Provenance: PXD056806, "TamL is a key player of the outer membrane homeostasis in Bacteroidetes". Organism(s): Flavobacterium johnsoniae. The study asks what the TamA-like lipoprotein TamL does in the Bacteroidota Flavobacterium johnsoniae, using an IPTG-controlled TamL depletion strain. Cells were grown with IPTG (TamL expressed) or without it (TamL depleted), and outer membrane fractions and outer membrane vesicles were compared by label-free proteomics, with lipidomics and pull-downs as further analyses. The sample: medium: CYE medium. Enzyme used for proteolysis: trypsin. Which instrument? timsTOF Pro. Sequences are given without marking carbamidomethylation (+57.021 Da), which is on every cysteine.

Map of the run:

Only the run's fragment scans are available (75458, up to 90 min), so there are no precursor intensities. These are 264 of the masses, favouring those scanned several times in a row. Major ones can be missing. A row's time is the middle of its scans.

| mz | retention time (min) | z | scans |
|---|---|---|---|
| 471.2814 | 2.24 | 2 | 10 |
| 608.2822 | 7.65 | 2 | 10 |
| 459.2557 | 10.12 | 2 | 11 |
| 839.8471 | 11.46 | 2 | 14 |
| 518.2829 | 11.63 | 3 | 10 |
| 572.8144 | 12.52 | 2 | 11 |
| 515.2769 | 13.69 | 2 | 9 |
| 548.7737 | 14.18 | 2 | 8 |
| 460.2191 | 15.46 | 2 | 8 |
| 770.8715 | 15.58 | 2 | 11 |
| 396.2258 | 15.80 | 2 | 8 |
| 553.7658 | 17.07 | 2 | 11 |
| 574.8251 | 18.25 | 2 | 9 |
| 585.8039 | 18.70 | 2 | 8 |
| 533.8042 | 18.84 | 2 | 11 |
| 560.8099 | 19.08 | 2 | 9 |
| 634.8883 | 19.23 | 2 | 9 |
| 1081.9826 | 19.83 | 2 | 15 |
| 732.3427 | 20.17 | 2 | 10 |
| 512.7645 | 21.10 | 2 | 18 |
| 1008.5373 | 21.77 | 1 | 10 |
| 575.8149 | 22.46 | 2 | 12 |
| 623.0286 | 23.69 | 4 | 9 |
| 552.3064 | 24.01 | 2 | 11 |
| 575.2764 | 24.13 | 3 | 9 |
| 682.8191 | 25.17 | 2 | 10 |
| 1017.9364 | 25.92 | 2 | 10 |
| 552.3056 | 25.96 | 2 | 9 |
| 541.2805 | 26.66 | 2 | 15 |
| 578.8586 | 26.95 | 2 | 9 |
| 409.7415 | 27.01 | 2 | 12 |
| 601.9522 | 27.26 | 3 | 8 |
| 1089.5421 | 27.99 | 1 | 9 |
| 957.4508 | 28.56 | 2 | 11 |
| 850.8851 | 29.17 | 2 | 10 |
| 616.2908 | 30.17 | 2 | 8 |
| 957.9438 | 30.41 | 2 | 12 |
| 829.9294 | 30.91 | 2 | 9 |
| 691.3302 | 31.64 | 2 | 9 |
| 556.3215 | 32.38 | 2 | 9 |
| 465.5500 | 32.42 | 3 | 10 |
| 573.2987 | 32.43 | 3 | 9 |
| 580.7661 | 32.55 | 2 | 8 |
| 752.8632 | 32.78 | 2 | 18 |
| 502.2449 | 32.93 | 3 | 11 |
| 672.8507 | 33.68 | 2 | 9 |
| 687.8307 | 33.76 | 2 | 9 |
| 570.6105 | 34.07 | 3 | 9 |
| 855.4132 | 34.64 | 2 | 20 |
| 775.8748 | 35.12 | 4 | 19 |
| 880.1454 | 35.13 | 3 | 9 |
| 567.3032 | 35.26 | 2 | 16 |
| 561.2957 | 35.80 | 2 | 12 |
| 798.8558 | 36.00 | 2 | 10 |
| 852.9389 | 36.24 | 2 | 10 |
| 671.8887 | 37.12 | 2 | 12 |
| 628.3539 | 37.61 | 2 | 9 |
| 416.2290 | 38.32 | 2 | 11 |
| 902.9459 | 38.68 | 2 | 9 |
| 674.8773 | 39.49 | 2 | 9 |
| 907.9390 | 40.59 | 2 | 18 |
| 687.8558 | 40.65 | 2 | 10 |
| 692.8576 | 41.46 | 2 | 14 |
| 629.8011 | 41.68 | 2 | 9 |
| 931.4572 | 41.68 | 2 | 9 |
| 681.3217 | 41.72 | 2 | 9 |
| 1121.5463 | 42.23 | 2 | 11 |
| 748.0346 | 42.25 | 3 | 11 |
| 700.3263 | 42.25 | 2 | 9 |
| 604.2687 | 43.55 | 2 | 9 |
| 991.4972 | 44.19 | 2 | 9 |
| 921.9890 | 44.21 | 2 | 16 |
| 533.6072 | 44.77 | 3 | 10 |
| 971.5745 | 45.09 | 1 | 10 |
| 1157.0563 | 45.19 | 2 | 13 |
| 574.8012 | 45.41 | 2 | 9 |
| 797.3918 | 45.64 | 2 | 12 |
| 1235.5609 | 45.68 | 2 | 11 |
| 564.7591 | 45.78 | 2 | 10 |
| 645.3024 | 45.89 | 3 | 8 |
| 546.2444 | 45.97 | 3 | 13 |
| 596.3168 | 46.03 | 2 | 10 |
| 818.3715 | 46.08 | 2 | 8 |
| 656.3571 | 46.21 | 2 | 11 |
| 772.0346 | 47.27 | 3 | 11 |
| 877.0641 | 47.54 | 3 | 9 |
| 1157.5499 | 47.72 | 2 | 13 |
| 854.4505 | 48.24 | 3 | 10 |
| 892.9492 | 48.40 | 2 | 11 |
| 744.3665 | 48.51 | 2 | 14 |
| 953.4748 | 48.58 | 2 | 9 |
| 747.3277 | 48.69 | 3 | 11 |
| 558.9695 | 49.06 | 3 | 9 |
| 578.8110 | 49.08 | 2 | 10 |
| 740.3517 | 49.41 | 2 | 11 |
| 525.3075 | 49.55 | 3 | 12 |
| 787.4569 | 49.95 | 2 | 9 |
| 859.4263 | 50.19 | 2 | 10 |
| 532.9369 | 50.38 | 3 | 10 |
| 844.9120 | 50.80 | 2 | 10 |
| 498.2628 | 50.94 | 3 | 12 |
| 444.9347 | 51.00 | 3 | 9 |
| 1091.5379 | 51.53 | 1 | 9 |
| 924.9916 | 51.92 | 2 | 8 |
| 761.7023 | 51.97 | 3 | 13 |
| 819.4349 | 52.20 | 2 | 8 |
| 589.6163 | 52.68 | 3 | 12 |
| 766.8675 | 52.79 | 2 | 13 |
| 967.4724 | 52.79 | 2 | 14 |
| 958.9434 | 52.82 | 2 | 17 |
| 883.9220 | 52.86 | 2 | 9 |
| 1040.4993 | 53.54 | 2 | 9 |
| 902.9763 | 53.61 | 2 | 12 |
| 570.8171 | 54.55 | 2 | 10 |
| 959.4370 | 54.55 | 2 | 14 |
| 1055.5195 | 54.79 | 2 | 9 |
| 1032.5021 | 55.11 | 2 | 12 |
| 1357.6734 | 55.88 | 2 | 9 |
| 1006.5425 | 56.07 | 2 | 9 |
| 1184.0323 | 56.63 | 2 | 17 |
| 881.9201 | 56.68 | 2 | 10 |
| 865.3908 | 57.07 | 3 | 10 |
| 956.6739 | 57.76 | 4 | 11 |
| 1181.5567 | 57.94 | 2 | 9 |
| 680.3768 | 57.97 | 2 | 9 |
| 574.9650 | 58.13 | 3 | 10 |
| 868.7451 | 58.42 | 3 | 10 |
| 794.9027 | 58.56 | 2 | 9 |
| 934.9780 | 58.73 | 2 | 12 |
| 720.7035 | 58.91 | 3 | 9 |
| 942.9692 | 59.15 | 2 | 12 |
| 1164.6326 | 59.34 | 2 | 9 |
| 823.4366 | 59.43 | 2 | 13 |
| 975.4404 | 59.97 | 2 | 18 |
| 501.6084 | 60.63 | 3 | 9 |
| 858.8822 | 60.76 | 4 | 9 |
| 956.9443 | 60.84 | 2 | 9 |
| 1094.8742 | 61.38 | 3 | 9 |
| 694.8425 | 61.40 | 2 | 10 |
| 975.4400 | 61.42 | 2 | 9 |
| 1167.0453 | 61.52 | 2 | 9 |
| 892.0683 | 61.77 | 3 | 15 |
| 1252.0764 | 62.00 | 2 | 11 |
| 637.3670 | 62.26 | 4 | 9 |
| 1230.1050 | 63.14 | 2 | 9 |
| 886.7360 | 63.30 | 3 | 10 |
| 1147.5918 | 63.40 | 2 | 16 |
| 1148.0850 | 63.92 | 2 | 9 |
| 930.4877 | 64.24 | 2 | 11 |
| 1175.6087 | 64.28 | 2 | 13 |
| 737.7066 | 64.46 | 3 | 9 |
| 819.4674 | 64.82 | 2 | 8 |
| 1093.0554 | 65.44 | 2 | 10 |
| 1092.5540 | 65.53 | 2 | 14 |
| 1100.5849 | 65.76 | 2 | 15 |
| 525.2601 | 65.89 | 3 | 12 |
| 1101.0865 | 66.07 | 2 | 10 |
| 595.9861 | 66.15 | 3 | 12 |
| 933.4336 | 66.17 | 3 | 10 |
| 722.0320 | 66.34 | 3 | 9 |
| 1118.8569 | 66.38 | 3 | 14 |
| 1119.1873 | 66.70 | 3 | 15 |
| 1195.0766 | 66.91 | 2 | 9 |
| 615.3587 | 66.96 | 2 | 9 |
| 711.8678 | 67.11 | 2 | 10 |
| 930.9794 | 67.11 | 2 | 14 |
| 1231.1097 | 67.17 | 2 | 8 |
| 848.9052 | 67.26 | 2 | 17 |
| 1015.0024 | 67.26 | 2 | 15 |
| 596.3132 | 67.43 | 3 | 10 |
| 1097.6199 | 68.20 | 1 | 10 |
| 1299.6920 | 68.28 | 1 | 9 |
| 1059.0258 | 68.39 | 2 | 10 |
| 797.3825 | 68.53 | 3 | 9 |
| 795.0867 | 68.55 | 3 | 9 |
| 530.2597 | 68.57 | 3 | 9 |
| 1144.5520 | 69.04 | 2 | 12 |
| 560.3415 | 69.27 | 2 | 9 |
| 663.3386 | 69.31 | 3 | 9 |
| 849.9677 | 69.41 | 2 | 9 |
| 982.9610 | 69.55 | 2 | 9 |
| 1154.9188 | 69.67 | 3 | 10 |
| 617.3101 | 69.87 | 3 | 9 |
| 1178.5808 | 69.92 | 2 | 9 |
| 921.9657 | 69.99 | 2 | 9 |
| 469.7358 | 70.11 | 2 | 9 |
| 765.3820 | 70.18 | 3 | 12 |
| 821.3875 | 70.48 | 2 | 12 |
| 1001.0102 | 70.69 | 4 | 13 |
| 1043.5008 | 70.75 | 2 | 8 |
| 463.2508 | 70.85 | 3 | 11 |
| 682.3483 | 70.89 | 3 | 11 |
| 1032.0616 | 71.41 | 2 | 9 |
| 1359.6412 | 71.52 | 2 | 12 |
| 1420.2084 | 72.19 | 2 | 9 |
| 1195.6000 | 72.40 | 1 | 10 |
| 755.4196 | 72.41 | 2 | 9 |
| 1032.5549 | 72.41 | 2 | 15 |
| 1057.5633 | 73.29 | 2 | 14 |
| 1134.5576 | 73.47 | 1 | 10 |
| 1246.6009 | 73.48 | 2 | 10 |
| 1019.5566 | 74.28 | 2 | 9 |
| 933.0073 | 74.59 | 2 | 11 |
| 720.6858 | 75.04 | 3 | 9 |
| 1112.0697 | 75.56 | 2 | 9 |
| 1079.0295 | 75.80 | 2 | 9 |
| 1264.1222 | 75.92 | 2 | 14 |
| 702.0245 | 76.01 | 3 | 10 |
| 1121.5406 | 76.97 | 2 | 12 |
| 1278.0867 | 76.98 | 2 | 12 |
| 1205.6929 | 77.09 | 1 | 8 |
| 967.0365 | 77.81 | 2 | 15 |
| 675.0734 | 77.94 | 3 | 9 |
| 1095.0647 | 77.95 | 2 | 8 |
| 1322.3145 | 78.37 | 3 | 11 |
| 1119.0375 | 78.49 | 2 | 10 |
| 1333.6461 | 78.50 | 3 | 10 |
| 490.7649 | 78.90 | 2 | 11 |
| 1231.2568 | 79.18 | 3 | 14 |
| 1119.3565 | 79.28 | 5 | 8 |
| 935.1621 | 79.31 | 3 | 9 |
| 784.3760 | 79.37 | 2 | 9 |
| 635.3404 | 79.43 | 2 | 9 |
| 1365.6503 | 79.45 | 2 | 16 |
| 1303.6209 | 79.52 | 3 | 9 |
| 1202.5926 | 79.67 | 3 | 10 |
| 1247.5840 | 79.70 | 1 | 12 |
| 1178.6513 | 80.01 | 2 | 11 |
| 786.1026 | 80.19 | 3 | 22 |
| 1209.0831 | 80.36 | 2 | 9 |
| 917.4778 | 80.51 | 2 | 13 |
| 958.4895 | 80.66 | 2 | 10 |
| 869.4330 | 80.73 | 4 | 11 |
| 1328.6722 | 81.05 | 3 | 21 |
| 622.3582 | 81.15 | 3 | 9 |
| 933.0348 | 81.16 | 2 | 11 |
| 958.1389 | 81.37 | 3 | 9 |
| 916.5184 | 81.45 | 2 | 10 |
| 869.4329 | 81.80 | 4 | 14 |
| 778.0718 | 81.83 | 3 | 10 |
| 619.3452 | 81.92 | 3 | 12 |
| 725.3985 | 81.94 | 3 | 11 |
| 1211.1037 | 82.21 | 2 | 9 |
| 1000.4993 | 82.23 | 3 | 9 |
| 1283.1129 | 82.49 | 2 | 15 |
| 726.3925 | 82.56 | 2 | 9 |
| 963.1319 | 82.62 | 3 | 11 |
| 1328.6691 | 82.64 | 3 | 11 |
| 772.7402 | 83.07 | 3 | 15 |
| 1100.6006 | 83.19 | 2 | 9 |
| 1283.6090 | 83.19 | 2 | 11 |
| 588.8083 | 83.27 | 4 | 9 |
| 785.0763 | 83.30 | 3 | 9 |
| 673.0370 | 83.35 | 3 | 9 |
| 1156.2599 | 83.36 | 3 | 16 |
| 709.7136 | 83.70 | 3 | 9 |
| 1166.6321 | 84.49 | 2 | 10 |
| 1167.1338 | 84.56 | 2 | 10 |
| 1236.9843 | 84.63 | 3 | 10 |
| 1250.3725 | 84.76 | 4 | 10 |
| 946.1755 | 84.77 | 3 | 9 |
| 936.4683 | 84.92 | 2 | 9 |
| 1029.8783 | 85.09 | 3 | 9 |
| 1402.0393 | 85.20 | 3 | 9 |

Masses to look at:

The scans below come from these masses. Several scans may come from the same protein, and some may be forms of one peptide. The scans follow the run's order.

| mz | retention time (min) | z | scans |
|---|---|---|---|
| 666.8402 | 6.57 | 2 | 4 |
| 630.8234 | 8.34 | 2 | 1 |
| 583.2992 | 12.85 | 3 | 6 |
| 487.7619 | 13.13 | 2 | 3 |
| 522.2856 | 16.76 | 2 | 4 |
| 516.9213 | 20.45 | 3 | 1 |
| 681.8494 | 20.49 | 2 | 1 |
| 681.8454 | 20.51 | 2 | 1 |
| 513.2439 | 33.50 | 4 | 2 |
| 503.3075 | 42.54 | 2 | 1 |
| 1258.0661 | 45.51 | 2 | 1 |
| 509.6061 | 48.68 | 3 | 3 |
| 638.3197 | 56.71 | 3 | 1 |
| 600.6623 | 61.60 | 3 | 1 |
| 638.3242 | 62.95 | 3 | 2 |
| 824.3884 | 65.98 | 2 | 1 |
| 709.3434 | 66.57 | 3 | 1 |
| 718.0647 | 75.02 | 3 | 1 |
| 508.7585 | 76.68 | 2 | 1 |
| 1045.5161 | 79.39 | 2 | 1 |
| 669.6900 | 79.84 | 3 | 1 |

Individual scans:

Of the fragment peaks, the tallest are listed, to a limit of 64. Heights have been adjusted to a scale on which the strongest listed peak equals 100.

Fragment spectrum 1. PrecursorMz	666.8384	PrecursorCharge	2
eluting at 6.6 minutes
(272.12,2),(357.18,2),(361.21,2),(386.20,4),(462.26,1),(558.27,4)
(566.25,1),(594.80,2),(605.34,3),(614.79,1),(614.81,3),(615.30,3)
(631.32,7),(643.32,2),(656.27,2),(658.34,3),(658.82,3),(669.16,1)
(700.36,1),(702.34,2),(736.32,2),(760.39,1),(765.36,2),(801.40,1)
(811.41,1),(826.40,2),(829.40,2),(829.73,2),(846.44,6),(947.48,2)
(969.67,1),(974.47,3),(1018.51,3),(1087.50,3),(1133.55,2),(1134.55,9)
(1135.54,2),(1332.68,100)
Interpreted peaks: y3 361.21, y4 462.26, y8 846.44, y9 947.48, y10 1018.51, y11 1133.55, y12²⁺ 631.32, b4 386.20, b6 615.30, b11 1087.50, y7-H2O 700.36, y8-NH3 829.40, y11-H2O²⁺ 558.27, parent-NH3²⁺ 658.34, parent 1332.68
Ranking:
1. AKDATQNAATDVK (99%)

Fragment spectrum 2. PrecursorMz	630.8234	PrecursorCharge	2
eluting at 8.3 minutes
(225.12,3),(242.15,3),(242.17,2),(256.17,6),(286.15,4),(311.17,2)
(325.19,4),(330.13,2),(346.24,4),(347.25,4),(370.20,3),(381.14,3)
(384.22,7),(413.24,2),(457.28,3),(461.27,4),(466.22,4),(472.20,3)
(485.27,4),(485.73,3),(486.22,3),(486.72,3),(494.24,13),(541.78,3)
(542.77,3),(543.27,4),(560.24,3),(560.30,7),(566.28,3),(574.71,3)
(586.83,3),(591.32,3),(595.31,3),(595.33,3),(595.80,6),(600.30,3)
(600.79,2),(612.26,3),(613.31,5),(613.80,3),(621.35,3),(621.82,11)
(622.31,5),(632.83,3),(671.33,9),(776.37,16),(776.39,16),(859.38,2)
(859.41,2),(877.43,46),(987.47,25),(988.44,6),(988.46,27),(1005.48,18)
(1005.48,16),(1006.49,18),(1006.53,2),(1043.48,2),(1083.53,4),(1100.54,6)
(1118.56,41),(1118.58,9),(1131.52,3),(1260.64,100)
Interpreted peaks: y3 346.24, y4 461.27, y7 776.37, y8 877.43, y9 1005.48, y10 1118.56, y11²⁺ 595.31, b3 256.17, b4 384.22, b5 485.27, b7 671.33, b10 1043.48, y8-H2O 859.41, y9-H2O 987.47, y9-NH3 988.46, y9-H2O²⁺ 494.24, y10-H2O 1100.54, a5 457.28, parent-H2O²⁺ 621.82, parent-NH3²⁺ 622.31, parent 1260.64, int(IQ) 242.15, y9 iso1 1006.49
Ranking:
1. AAIQTGEEDKAK (99%)

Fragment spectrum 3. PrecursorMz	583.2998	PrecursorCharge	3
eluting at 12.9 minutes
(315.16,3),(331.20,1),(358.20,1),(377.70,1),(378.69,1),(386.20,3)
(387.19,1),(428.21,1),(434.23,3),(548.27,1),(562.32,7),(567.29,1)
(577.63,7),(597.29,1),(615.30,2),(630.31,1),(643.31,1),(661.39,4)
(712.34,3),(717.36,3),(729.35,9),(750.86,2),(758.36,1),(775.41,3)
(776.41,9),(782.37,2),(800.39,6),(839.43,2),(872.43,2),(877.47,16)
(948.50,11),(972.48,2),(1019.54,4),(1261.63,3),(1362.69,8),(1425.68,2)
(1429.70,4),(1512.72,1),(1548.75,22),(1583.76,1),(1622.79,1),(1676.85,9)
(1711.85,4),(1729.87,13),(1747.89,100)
Relative to scan 1, the neutral mass is about 415.22 Da heavier. Shared peaks include scan 1's b4 and b6. Shifted by that mass: scan 1's y3 to 776.41 (y7 here), y4 to 877.47 (y8 here), y8 to 1261.63 (y12 here), y9 to 1362.69 (y13 here), y11 to 1548.75 (y15 here).
Interpreted peaks: y4 434.23, y5 562.32, y6 661.39, y6²⁺ 331.20, y7 776.41, y8 877.47, y9 948.50, y10 1019.54, y11²⁺ 567.29, y12 1261.63, y13 1362.69, y14²⁺ 717.36, y15 1548.75, y16 1676.85, b3 315.16, b4 386.20, b6 615.30, b7 729.35, b8 800.39, b10 972.48, b14 1429.70, b15²⁺ 750.86, b16-H2O 1583.76, parent-NH3³⁺ 577.63, parent 1747.89
Ranking:
1. AKDATQNAATDVKDATK (99%)

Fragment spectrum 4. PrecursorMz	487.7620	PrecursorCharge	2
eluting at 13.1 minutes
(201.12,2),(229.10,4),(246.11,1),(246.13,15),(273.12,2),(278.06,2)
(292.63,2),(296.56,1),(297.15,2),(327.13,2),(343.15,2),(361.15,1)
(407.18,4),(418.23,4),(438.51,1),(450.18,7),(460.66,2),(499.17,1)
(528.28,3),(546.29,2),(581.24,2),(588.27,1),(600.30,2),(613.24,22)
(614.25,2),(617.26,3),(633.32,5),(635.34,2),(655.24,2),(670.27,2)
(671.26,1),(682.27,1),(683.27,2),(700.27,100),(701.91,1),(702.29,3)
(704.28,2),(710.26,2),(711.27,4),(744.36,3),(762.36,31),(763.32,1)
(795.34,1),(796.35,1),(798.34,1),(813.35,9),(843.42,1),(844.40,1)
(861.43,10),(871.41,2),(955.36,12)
Interpreted peaks: y5 546.29, y6 633.32, y7 762.36, y8 861.43, y2-NH3 201.12, y5-H2O 528.28, y7-H2O 744.36, y8-H2O 843.42, y8-NH3 844.40
Ranking:
1. LVESAEQAK (99%)
Probable second peptide in the scan: CISYCDR, 2+, precursor 487.20. Ions: y3 450.18, y4 613.24, y5 700.27, y6 813.35

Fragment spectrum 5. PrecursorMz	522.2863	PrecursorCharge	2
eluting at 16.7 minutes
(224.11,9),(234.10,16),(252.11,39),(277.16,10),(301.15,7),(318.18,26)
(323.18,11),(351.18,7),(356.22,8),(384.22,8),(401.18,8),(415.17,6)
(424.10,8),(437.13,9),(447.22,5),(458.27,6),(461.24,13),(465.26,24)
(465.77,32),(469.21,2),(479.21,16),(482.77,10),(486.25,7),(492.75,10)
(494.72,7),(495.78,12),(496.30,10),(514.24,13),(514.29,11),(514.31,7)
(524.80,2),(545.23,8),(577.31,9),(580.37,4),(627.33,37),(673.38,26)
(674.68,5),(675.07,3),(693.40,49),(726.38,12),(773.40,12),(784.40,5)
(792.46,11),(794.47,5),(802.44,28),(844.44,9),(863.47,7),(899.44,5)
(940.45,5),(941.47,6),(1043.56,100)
Interpreted peaks: y3 318.18, y6 693.40, y7 792.46, y8²⁺ 465.26, b3 252.11, b4 351.18, b5 514.24, b6 627.33, b7 726.38, y3-NH3 301.15, b3-H2O 234.10, a3 224.11, a4 323.18, parent 1043.56, int(LVGN) 384.22
Ranking:
1. GGHVYLVGNK (99%)

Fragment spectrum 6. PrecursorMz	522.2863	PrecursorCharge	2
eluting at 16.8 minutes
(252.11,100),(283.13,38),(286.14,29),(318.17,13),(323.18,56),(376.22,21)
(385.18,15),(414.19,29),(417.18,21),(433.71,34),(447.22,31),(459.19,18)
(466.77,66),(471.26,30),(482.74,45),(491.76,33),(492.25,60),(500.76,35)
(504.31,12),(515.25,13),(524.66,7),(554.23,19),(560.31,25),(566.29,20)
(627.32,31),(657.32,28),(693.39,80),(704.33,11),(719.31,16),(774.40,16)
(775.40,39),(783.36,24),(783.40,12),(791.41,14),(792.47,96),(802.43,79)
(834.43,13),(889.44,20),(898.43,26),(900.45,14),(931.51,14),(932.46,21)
The same precursor as scan 5 and at about the same time. The peaks in common include that scan's b3, b6, y3, y6 and y7.
Interpreted peaks: y3 318.17, y6 693.39, y7 792.47, b3 252.11, b6 627.32, b8 783.40, int(VYL) 376.22
Ranking:
1. GGHVYLVGNK (99%)

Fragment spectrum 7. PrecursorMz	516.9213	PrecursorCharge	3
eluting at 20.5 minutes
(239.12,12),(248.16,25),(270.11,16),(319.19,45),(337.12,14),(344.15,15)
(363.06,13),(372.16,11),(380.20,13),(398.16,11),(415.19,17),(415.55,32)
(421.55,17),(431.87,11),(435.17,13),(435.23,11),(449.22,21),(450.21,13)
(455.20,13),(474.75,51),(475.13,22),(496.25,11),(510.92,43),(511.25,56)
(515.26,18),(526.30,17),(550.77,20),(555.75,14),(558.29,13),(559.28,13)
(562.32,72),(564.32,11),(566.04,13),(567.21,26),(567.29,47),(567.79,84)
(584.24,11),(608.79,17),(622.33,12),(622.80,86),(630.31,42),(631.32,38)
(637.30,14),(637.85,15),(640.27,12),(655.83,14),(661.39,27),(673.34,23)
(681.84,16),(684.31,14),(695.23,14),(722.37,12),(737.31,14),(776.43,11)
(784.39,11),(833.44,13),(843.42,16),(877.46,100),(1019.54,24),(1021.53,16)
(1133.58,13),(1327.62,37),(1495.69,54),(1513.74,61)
Against scan 3, the neutral mass is about 199.14 Da lighter. The peaks in common include that scan's y5, y6, y7, y8, y10 and y11²⁺.
Interpreted peaks: y2 248.16, y3 319.19, y5 562.32, y6 661.39, y7 776.43, y8 877.46, y9²⁺ 474.75, y10 1019.54, y11 1133.58, y11²⁺ 567.29, y12²⁺ 631.32, y13²⁺ 681.84, y7-NH3²⁺ 380.20, y11-H2O²⁺ 558.29, y12-NH3²⁺ 622.80, y13-NH3²⁺ 673.34, b3-H2O 270.11, b4-H2O 398.16, b6-NH3 584.24, parent-H2O³⁺ 510.92, parent-NH3³⁺ 511.25, int(ATQN) 415.19
Ranking:
1. DATQNAATDVKDATK (99%)

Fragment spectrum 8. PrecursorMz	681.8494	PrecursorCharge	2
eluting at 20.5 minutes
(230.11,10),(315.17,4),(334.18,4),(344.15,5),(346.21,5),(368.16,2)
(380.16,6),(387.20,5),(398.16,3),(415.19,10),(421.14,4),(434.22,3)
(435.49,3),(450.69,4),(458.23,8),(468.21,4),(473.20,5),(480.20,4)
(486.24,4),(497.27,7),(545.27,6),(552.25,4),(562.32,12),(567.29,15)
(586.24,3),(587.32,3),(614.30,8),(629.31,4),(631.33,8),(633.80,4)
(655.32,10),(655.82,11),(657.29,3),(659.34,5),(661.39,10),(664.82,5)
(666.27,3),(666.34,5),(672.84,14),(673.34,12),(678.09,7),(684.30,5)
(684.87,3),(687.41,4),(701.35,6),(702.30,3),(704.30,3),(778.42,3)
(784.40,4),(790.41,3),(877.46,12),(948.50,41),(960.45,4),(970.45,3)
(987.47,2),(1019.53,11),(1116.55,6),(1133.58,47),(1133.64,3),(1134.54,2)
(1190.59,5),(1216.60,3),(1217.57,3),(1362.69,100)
Compared with scan 7, this peptide measures about 186.06 Da lighter. Shared peaks include that scan's y5, y6, y8, y10, y11, y11²⁺ and y12²⁺.
Interpreted peaks: y4 434.22, y5 562.32, y6 661.39, y8 877.46, y9 948.50, y10 1019.53, y11 1133.58, y11²⁺ 567.29, y12²⁺ 631.33, b2 230.11, b3 344.15, b4 415.19, b5 486.24, b7 702.30, b12 1216.60, y11-NH3 1116.55, b4-NH3 398.16, b5-H2O 468.21, b7-H2O 684.30, a4 387.20, parent-H2O²⁺ 672.84, parent-NH3²⁺ 673.34, parent 1362.69, int(KDA) 315.17
Ranking:
1. TQNAATDVKDATK (99%)

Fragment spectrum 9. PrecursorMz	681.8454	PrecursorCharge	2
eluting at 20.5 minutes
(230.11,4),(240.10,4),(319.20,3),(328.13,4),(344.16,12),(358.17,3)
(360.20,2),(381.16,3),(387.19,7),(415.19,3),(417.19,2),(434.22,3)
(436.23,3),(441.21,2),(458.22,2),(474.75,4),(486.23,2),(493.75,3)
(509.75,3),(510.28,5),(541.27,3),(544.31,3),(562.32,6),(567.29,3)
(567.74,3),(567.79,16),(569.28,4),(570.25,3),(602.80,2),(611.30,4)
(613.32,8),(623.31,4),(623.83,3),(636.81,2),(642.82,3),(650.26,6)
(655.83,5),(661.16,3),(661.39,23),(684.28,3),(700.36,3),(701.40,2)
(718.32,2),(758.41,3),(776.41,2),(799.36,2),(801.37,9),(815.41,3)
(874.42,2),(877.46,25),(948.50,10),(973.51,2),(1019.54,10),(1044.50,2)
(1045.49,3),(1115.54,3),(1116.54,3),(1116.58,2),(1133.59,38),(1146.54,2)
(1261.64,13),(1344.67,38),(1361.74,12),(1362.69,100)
Same precursor as scan 8 and at about the same time. The peaks in common include that scan's y4, y5, y6, y8, y9, y10, y11 and y11²⁺.
Interpreted peaks: y3 319.20, y4 434.22, y5 562.32, y6 661.39, y7 776.41, y8 877.46, y9 948.50, y9²⁺ 474.75, y10 1019.54, y10²⁺ 510.28, y11 1133.59, y11²⁺ 567.29, y12 1261.64, b2 230.11, b3 344.16, b4 415.19, b5 486.23, b8 801.37, b10 1044.50, b11 1115.54, y4-NH3 417.19, y5-H2O 544.31, y7-H2O 758.41, y11-NH3 1116.54, b6-NH3 570.25, b7-H2O 684.28, parent 1362.69, int(NAAT) 358.17, int(DVKD) 458.22
Ranking:
1. TQNAATDVKDATK (99%)

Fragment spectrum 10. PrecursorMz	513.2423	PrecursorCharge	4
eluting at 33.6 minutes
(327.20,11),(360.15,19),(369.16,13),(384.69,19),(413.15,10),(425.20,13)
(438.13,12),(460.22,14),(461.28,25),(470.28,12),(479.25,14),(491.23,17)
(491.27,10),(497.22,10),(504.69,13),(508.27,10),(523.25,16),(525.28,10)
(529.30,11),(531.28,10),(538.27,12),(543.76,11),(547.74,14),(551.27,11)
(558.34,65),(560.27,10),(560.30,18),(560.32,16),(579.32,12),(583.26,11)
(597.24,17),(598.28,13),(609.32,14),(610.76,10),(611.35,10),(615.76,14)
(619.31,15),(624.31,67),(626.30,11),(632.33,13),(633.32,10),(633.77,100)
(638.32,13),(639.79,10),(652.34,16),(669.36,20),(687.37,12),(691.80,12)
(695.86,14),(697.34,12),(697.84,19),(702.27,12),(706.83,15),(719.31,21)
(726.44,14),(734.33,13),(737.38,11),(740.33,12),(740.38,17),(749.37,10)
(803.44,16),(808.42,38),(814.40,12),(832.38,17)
Interpreted peaks: y4 461.28, y5 558.34, y6 687.37, b7 719.31, b7²⁺ 360.15, b8 832.38, b10²⁺ 547.74, b12²⁺ 633.77, b17³⁺ 583.26, y6-H2O 669.36, int(PEPT) 425.20
Ranking:
1. CGGHLGHIFDDGPEPTGKR (90%)

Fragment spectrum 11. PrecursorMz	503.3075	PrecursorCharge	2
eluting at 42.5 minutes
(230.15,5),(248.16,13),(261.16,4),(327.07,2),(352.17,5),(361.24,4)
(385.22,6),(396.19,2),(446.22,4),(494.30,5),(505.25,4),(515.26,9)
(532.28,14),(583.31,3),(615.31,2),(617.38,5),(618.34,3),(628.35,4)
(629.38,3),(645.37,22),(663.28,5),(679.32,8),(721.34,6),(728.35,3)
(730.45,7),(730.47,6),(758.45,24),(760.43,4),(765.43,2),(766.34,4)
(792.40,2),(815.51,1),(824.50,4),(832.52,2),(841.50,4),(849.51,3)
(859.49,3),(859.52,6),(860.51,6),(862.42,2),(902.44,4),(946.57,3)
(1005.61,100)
Interpreted peaks: y2 248.16, y3 361.24, y7 849.51, b3 385.22, b4 532.28, b5 645.37, b6 758.45, b7 859.49, y2-H2O 230.15, b4-NH3 515.26, b5-NH3 628.35, b7-H2O 841.50, a5 617.38, a6 730.45, parent-H2O²⁺ 494.30, parent 1005.61
Ranking:
1. RVEFLITK (99%)

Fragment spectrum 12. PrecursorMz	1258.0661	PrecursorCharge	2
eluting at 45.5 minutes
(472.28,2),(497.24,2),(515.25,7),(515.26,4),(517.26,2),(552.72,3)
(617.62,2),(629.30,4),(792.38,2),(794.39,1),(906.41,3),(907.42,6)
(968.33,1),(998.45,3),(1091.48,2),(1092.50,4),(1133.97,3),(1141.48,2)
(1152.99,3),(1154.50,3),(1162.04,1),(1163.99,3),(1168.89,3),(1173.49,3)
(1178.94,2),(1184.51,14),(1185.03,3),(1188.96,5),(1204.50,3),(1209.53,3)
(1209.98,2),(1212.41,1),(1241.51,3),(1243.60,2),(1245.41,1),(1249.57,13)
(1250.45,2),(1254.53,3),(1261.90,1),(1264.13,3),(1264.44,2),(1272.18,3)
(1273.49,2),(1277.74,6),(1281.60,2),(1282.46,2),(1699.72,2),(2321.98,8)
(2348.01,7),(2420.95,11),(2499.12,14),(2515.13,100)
Interpreted peaks: y4 515.25, y5 629.30, y6 792.38, y7 906.41, y9 1091.48, y10 1254.53, y14 1699.72, b5 472.28, y4-H2O 497.24, b12-H2O 1243.60, parent-NH3²⁺ 1249.57, parent 2515.13
Ranking:
1. SAVTIQESNTTEYANNYNPENR (90%)

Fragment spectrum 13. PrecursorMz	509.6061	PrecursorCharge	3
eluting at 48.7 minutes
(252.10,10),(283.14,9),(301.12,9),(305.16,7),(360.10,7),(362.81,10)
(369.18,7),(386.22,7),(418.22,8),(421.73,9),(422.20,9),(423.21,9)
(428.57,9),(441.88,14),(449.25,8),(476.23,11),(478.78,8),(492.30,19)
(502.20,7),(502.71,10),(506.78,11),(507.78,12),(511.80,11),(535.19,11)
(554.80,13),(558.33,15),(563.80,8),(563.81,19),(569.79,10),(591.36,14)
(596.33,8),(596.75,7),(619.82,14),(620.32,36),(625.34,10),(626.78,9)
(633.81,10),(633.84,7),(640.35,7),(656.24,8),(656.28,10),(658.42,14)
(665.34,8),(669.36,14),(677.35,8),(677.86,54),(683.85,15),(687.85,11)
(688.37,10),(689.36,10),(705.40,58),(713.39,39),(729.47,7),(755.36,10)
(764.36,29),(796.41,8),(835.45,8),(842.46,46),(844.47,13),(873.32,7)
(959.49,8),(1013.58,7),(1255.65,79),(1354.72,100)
Interpreted peaks: y4 492.30, y5 591.36, y6 705.40, y7 842.46, y7²⁺ 421.73, y9²⁺ 506.78, y10²⁺ 563.81, y11 1255.65, y12 1354.72, y12²⁺ 677.86, y13²⁺ 713.39, y6-NH3 688.37, y11-NH3²⁺ 619.82, y12-NH3²⁺ 669.36
Ranking:
1. TAVENGLHNVAFVR (99%)

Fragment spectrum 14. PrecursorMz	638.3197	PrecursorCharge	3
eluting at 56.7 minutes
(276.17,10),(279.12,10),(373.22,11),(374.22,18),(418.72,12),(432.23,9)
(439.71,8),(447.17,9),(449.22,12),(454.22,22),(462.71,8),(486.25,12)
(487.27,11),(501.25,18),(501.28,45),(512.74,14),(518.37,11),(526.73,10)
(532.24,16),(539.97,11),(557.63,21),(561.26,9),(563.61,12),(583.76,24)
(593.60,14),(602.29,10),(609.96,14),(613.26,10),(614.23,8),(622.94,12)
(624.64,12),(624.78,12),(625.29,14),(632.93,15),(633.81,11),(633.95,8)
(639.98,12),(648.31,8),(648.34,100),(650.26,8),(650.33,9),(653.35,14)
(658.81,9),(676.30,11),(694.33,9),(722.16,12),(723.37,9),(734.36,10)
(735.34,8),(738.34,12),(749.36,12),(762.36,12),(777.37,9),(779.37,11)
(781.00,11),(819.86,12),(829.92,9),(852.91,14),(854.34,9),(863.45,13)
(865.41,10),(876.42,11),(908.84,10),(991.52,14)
Interpreted peaks: y2 276.17, y3 373.22, y4 501.28, y5 648.34, b5 676.30, b7²⁺ 462.71, b8²⁺ 526.73, b9²⁺ 583.76, y8-H2O²⁺ 486.25, b10-NH3²⁺ 624.78, a5 648.31, b10-NH3²⁺ iso1 625.29
Ranking:
1. FRENETFQNVFQPTR (90%)

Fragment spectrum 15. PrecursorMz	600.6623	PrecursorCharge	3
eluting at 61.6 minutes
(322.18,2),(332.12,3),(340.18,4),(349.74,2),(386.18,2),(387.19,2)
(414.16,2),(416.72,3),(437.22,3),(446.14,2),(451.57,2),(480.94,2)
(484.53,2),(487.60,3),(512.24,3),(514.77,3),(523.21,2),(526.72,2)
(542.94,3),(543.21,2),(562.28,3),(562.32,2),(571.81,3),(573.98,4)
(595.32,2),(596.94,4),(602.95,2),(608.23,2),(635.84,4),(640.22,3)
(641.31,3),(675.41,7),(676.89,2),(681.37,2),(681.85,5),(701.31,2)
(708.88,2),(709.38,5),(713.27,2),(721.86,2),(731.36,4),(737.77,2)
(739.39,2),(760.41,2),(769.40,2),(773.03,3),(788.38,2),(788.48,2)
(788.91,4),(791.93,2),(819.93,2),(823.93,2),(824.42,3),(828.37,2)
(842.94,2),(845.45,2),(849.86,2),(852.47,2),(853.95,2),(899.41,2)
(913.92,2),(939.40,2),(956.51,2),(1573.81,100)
Interpreted peaks: y5 562.32, y6 675.41, y7 788.48, y12²⁺ 681.37, y14 1573.81, int(PDSN) 414.16
Ranking:
1. ILPDSNEDKILNSITK (65%)
2. ILPDSNEDKIINSITK (25%)

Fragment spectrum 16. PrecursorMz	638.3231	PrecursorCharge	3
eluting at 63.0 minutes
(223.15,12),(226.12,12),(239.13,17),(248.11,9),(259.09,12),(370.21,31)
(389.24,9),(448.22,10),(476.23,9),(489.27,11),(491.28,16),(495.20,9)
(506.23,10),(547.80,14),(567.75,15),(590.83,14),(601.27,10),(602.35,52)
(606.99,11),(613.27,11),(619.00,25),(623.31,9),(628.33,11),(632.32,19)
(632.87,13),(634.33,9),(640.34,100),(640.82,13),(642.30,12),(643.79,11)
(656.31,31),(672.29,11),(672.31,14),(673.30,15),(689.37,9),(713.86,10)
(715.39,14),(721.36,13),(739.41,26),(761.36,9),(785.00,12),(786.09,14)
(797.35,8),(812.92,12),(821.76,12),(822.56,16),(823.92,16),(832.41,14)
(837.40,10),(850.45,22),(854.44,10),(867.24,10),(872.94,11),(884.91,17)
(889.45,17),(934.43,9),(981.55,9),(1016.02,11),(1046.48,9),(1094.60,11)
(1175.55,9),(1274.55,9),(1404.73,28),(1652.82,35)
Interpreted peaks: y4 489.27, y5 602.35, y6 739.41, y6²⁺ 370.21, y9 1094.60, y9²⁺ 547.80, y11 1404.73, b5 672.31, b8 1046.48, b10²⁺ 656.31, b13 1652.82, y7-NH3 850.45, b12-H2O²⁺ 761.36, a2 223.15, parent-H2O³⁺ 632.32
Ranking:
1. HLEEYFNIQHIDLNK (99%)

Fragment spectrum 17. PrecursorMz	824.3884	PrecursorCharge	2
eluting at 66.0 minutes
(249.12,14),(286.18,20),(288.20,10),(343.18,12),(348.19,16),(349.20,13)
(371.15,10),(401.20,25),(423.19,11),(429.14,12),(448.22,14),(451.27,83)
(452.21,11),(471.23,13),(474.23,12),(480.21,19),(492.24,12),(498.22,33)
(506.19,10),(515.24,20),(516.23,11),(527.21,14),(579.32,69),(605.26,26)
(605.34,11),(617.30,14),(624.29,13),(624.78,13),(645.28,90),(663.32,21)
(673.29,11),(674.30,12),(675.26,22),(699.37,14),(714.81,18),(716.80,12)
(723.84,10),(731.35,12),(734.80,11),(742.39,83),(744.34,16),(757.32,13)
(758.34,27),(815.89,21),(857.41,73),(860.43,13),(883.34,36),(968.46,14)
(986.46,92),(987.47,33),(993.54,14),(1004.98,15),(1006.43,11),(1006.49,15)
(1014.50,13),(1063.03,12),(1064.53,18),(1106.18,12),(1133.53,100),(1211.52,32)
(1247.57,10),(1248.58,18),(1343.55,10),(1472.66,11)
Interpreted peaks: y3 451.27, y4 579.32, y5 742.39, y6 857.41, y7 986.46, y8 1133.53, y9 1247.57, y9²⁺ 624.29, b3 286.18, b4 401.20, b5 515.24, y7-H2O 968.46, y10-NH3²⁺ 673.29, b5-NH3 498.22, b6-NH3 645.28, b11-NH3 1343.55, int(DNFE) 506.19
Ranking:
1. SVVDNFEDYQYIR (99%)

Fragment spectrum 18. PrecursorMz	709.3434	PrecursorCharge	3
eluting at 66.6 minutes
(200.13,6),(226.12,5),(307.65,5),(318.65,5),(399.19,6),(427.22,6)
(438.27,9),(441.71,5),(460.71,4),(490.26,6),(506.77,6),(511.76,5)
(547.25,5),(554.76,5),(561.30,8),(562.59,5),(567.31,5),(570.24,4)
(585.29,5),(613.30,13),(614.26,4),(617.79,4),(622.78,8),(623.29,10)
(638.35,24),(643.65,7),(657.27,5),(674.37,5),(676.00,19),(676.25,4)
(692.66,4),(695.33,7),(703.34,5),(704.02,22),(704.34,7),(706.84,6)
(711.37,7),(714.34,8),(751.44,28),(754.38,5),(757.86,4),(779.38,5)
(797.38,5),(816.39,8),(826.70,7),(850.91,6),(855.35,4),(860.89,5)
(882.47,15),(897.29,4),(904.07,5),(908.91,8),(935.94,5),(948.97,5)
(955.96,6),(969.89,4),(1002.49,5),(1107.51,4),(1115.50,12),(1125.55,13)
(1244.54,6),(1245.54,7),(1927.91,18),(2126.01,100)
Interpreted peaks: y3 438.27, y4 567.31, y5 638.35, y6 751.44, y7 882.47, y9 1125.55, y12²⁺ 706.84, y16 1927.91, b4 427.22, b5 613.30, b6 714.34, b10 1115.50, b11 1244.54, y9-NH3²⁺ 554.76, y16-NH3²⁺ 955.96, b7-H2O 797.38, parent-H2O³⁺ 703.34, parent 2126.01, b11 iso1 1245.54
Ranking:
1. TPIDWTTADNEMLAEYKK (99%)

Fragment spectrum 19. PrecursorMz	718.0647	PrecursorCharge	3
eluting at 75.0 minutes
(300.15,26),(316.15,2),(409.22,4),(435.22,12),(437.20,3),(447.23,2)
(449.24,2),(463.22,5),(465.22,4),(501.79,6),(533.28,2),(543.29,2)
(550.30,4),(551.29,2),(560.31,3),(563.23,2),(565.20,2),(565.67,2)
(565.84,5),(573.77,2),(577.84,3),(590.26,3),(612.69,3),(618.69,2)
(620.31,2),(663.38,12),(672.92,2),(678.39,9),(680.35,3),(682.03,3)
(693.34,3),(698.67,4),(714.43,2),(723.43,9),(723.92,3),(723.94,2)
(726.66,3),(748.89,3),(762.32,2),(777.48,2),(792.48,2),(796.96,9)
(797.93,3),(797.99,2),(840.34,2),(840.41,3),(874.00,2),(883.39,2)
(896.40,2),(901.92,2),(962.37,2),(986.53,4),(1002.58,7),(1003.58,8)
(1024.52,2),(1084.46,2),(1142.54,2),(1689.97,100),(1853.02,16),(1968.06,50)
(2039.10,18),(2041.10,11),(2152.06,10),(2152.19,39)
Interpreted peaks: y3 409.22, y6 678.39, y9 1002.58, y9²⁺ 501.79, y10²⁺ 565.84, y12²⁺ 672.92, y13²⁺ 723.43, y14²⁺ 796.96, y15 1689.97, y16 1853.02, y17 1968.06, y18 2039.10, b3 300.15, b4 463.22, y13-H2O²⁺ 714.43, a4 435.22, parent 2152.19, int(PFTT) 447.23, y9 iso1 1003.58
Ranking:
1. IADYPFTTLKPNLGIVAYR (99%)

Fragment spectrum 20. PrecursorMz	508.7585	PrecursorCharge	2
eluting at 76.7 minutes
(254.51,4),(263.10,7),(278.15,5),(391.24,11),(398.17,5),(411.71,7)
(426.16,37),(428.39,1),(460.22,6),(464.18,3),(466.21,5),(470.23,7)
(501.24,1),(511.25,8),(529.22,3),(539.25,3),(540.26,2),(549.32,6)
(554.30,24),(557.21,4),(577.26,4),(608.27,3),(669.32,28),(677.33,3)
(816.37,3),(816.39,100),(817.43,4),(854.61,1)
Interpreted peaks: y2 278.15, y3 391.24, y4 554.30, y5 669.32, y6 816.39, b5-H2O 608.27, int(FD) 263.10, int(FDY) 426.16, int(LFDY) 539.25
Ranking:
1. SLFDYLMK (99%)

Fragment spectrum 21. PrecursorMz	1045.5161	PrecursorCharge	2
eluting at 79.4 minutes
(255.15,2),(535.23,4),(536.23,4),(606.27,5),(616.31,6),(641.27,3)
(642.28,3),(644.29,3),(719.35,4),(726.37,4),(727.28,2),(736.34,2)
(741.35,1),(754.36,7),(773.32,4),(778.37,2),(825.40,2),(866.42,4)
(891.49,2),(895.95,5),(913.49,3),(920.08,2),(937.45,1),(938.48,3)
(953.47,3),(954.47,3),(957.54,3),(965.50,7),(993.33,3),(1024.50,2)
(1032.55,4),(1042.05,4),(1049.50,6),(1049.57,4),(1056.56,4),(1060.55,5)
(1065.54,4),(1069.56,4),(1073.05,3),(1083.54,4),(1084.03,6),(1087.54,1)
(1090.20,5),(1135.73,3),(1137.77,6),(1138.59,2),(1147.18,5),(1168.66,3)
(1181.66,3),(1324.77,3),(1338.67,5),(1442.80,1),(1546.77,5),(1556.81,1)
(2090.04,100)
Interpreted peaks: y5 535.23, y6 606.27, y7 719.35, y8 866.42, y9 937.45, y17²⁺ 895.95, b6 641.27, b7 754.36, b8 825.40, b9 953.47, y15-H2O 1546.77, b7-H2O 736.34, parent 2090.04
Ranking:
1. LGEPEDIAQTVAFLASDDAK (99%)

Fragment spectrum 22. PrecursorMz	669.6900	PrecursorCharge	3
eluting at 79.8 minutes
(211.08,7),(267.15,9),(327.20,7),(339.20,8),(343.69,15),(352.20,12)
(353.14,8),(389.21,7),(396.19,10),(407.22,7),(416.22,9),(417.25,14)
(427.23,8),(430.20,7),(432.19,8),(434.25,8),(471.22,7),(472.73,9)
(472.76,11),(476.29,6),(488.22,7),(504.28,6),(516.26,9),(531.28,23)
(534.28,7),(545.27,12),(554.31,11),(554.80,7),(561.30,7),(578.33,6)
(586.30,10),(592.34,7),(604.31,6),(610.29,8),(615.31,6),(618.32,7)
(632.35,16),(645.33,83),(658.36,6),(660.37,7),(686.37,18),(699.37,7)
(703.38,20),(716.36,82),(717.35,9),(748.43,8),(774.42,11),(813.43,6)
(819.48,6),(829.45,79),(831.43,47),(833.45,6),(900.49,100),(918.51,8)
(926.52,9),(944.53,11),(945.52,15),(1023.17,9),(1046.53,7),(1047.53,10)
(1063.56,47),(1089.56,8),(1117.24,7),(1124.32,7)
Interpreted peaks: y3 417.25, y4 531.28, y5 645.33, y6 716.36, y7 829.45, y8 900.49, y9 1063.56, b5 561.30, b6 632.35, b7 703.38, b8 774.42, b9 831.43, b10 944.53, y9-NH3 1046.53, b3-H2O 267.15, b4-H2O 430.20, b6-NH3 615.31, b9-H2O 813.43, b10-H2O 926.52, b11-H2O 1089.56, int(NNIE) 471.22
Ranking:
1. QVGYLAAAGLYALANNIER (99%)

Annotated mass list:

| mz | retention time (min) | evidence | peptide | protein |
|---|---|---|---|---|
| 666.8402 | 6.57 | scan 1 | AKDATQNAATDVK | Late embryogenesis abundant protein (A0A1M6RQP1) |
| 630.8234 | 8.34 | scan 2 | AAIQTGEEDKAK | Tetratricopeptide TPR_2 repeat protein (A5FHQ3) |
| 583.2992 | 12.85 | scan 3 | AKDATQNAATDVKDATK | Late embryogenesis abundant protein (A0A1M6RQP1) |
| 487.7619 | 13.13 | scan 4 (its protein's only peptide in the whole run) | LVESAEQAK | Uncharacterized protein (A5FDI3) (rests on one peptide) |
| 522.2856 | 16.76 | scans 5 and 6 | GGHVYLVGNK | obg |
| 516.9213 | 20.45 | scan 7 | DATQNAATDVKDATK | Late embryogenesis abundant protein (A0A1M6RQP1) |
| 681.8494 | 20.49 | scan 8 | TQNAATDVKDATK | Late embryogenesis abundant protein (A0A1M6RQP1) |
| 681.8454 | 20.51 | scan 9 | TQNAATDVKDATK | Late embryogenesis abundant protein (A0A1M6RQP1) |
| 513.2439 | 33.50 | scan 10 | CGGHLGHIFDDGPEPTGKR | peptide-methionine (R)-S-oxide reductase (A5FNB1) |
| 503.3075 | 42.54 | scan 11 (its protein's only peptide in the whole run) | RVEFLITK | OmpA family protein (A0A1M5RHM6) (rests on one peptide) |
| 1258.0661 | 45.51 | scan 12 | SAVTIQESNTTEYANNYNPENR | Candidate alpha glycosidase Glycoside hydrolase family 13 (A5FKM1) |
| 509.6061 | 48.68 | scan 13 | TAVENGLHNVAFVR | trmB |
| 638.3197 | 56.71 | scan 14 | FRENETFQNVFQPTR | trmB |
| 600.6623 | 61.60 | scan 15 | ILPDSNEDKILNSITK (I or L uncertain) | Predicted PurR-regulated permease PerM (A0A1M5IEV6) |
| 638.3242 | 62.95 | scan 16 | HLEEYFNIQHIDLNK | Predicted PurR-regulated permease PerM (A0A1M5IEV6) |
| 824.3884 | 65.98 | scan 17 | SVVDNFEDYQYIR | TonB-dependent receptor (A5FND5) |
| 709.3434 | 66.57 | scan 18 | TPIDWTTADNEMLAEYKK | Candidate alpha glycosidase Glycoside hydrolase family 13 (A5FKM1) |
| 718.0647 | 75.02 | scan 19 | IADYPFTTLKPNLGIVAYR | obg |
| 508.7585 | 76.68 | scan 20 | SLFDYLMK | kynU |
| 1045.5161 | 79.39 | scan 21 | LGEPEDIAQTVAFLASDDAK | Short-chain dehydrogenase/reductase SDR (A5FBG6) |
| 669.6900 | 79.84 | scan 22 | QVGYLAAAGLYALANNIER | L-threonine aldolase (A0A1M7BE39) |

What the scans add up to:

- Scans 1, 3, 7, 8 and 9: 4 peptides of Late embryogenesis abundant protein (SAMN05444388_101126, A0A1M6RQP1). These scans cover residues 64-80 of its 132 residues.
- Scans 5, 6 and 19: 2 peptides of GTPase Obg (obg, A5FMX0). These scans cover residues 45-54 and 189-207 of its 333 residues.
- Scans 12 and 18: 2 peptides of Candidate alpha glycosidase Glycoside hydrolase family 13 (Fjoh_1210, A5FKM1). These scans cover residues 275-296 and 357-374 of its 460 residues.
- Scans 13 and 14: 2 peptides of tRNA (guanine-N(7)-)-methyltransferase (trmB, A0A1M5GXB0). These scans cover residues 10-24 and 89-102 of its 225 residues.
- Scans 15 and 16: 2 peptides of Predicted PurR-regulated permease PerM (SAMN05444388_10268, A0A1M5IEV6). These scans cover residues 114-128 and 186-201 of its 363 residues.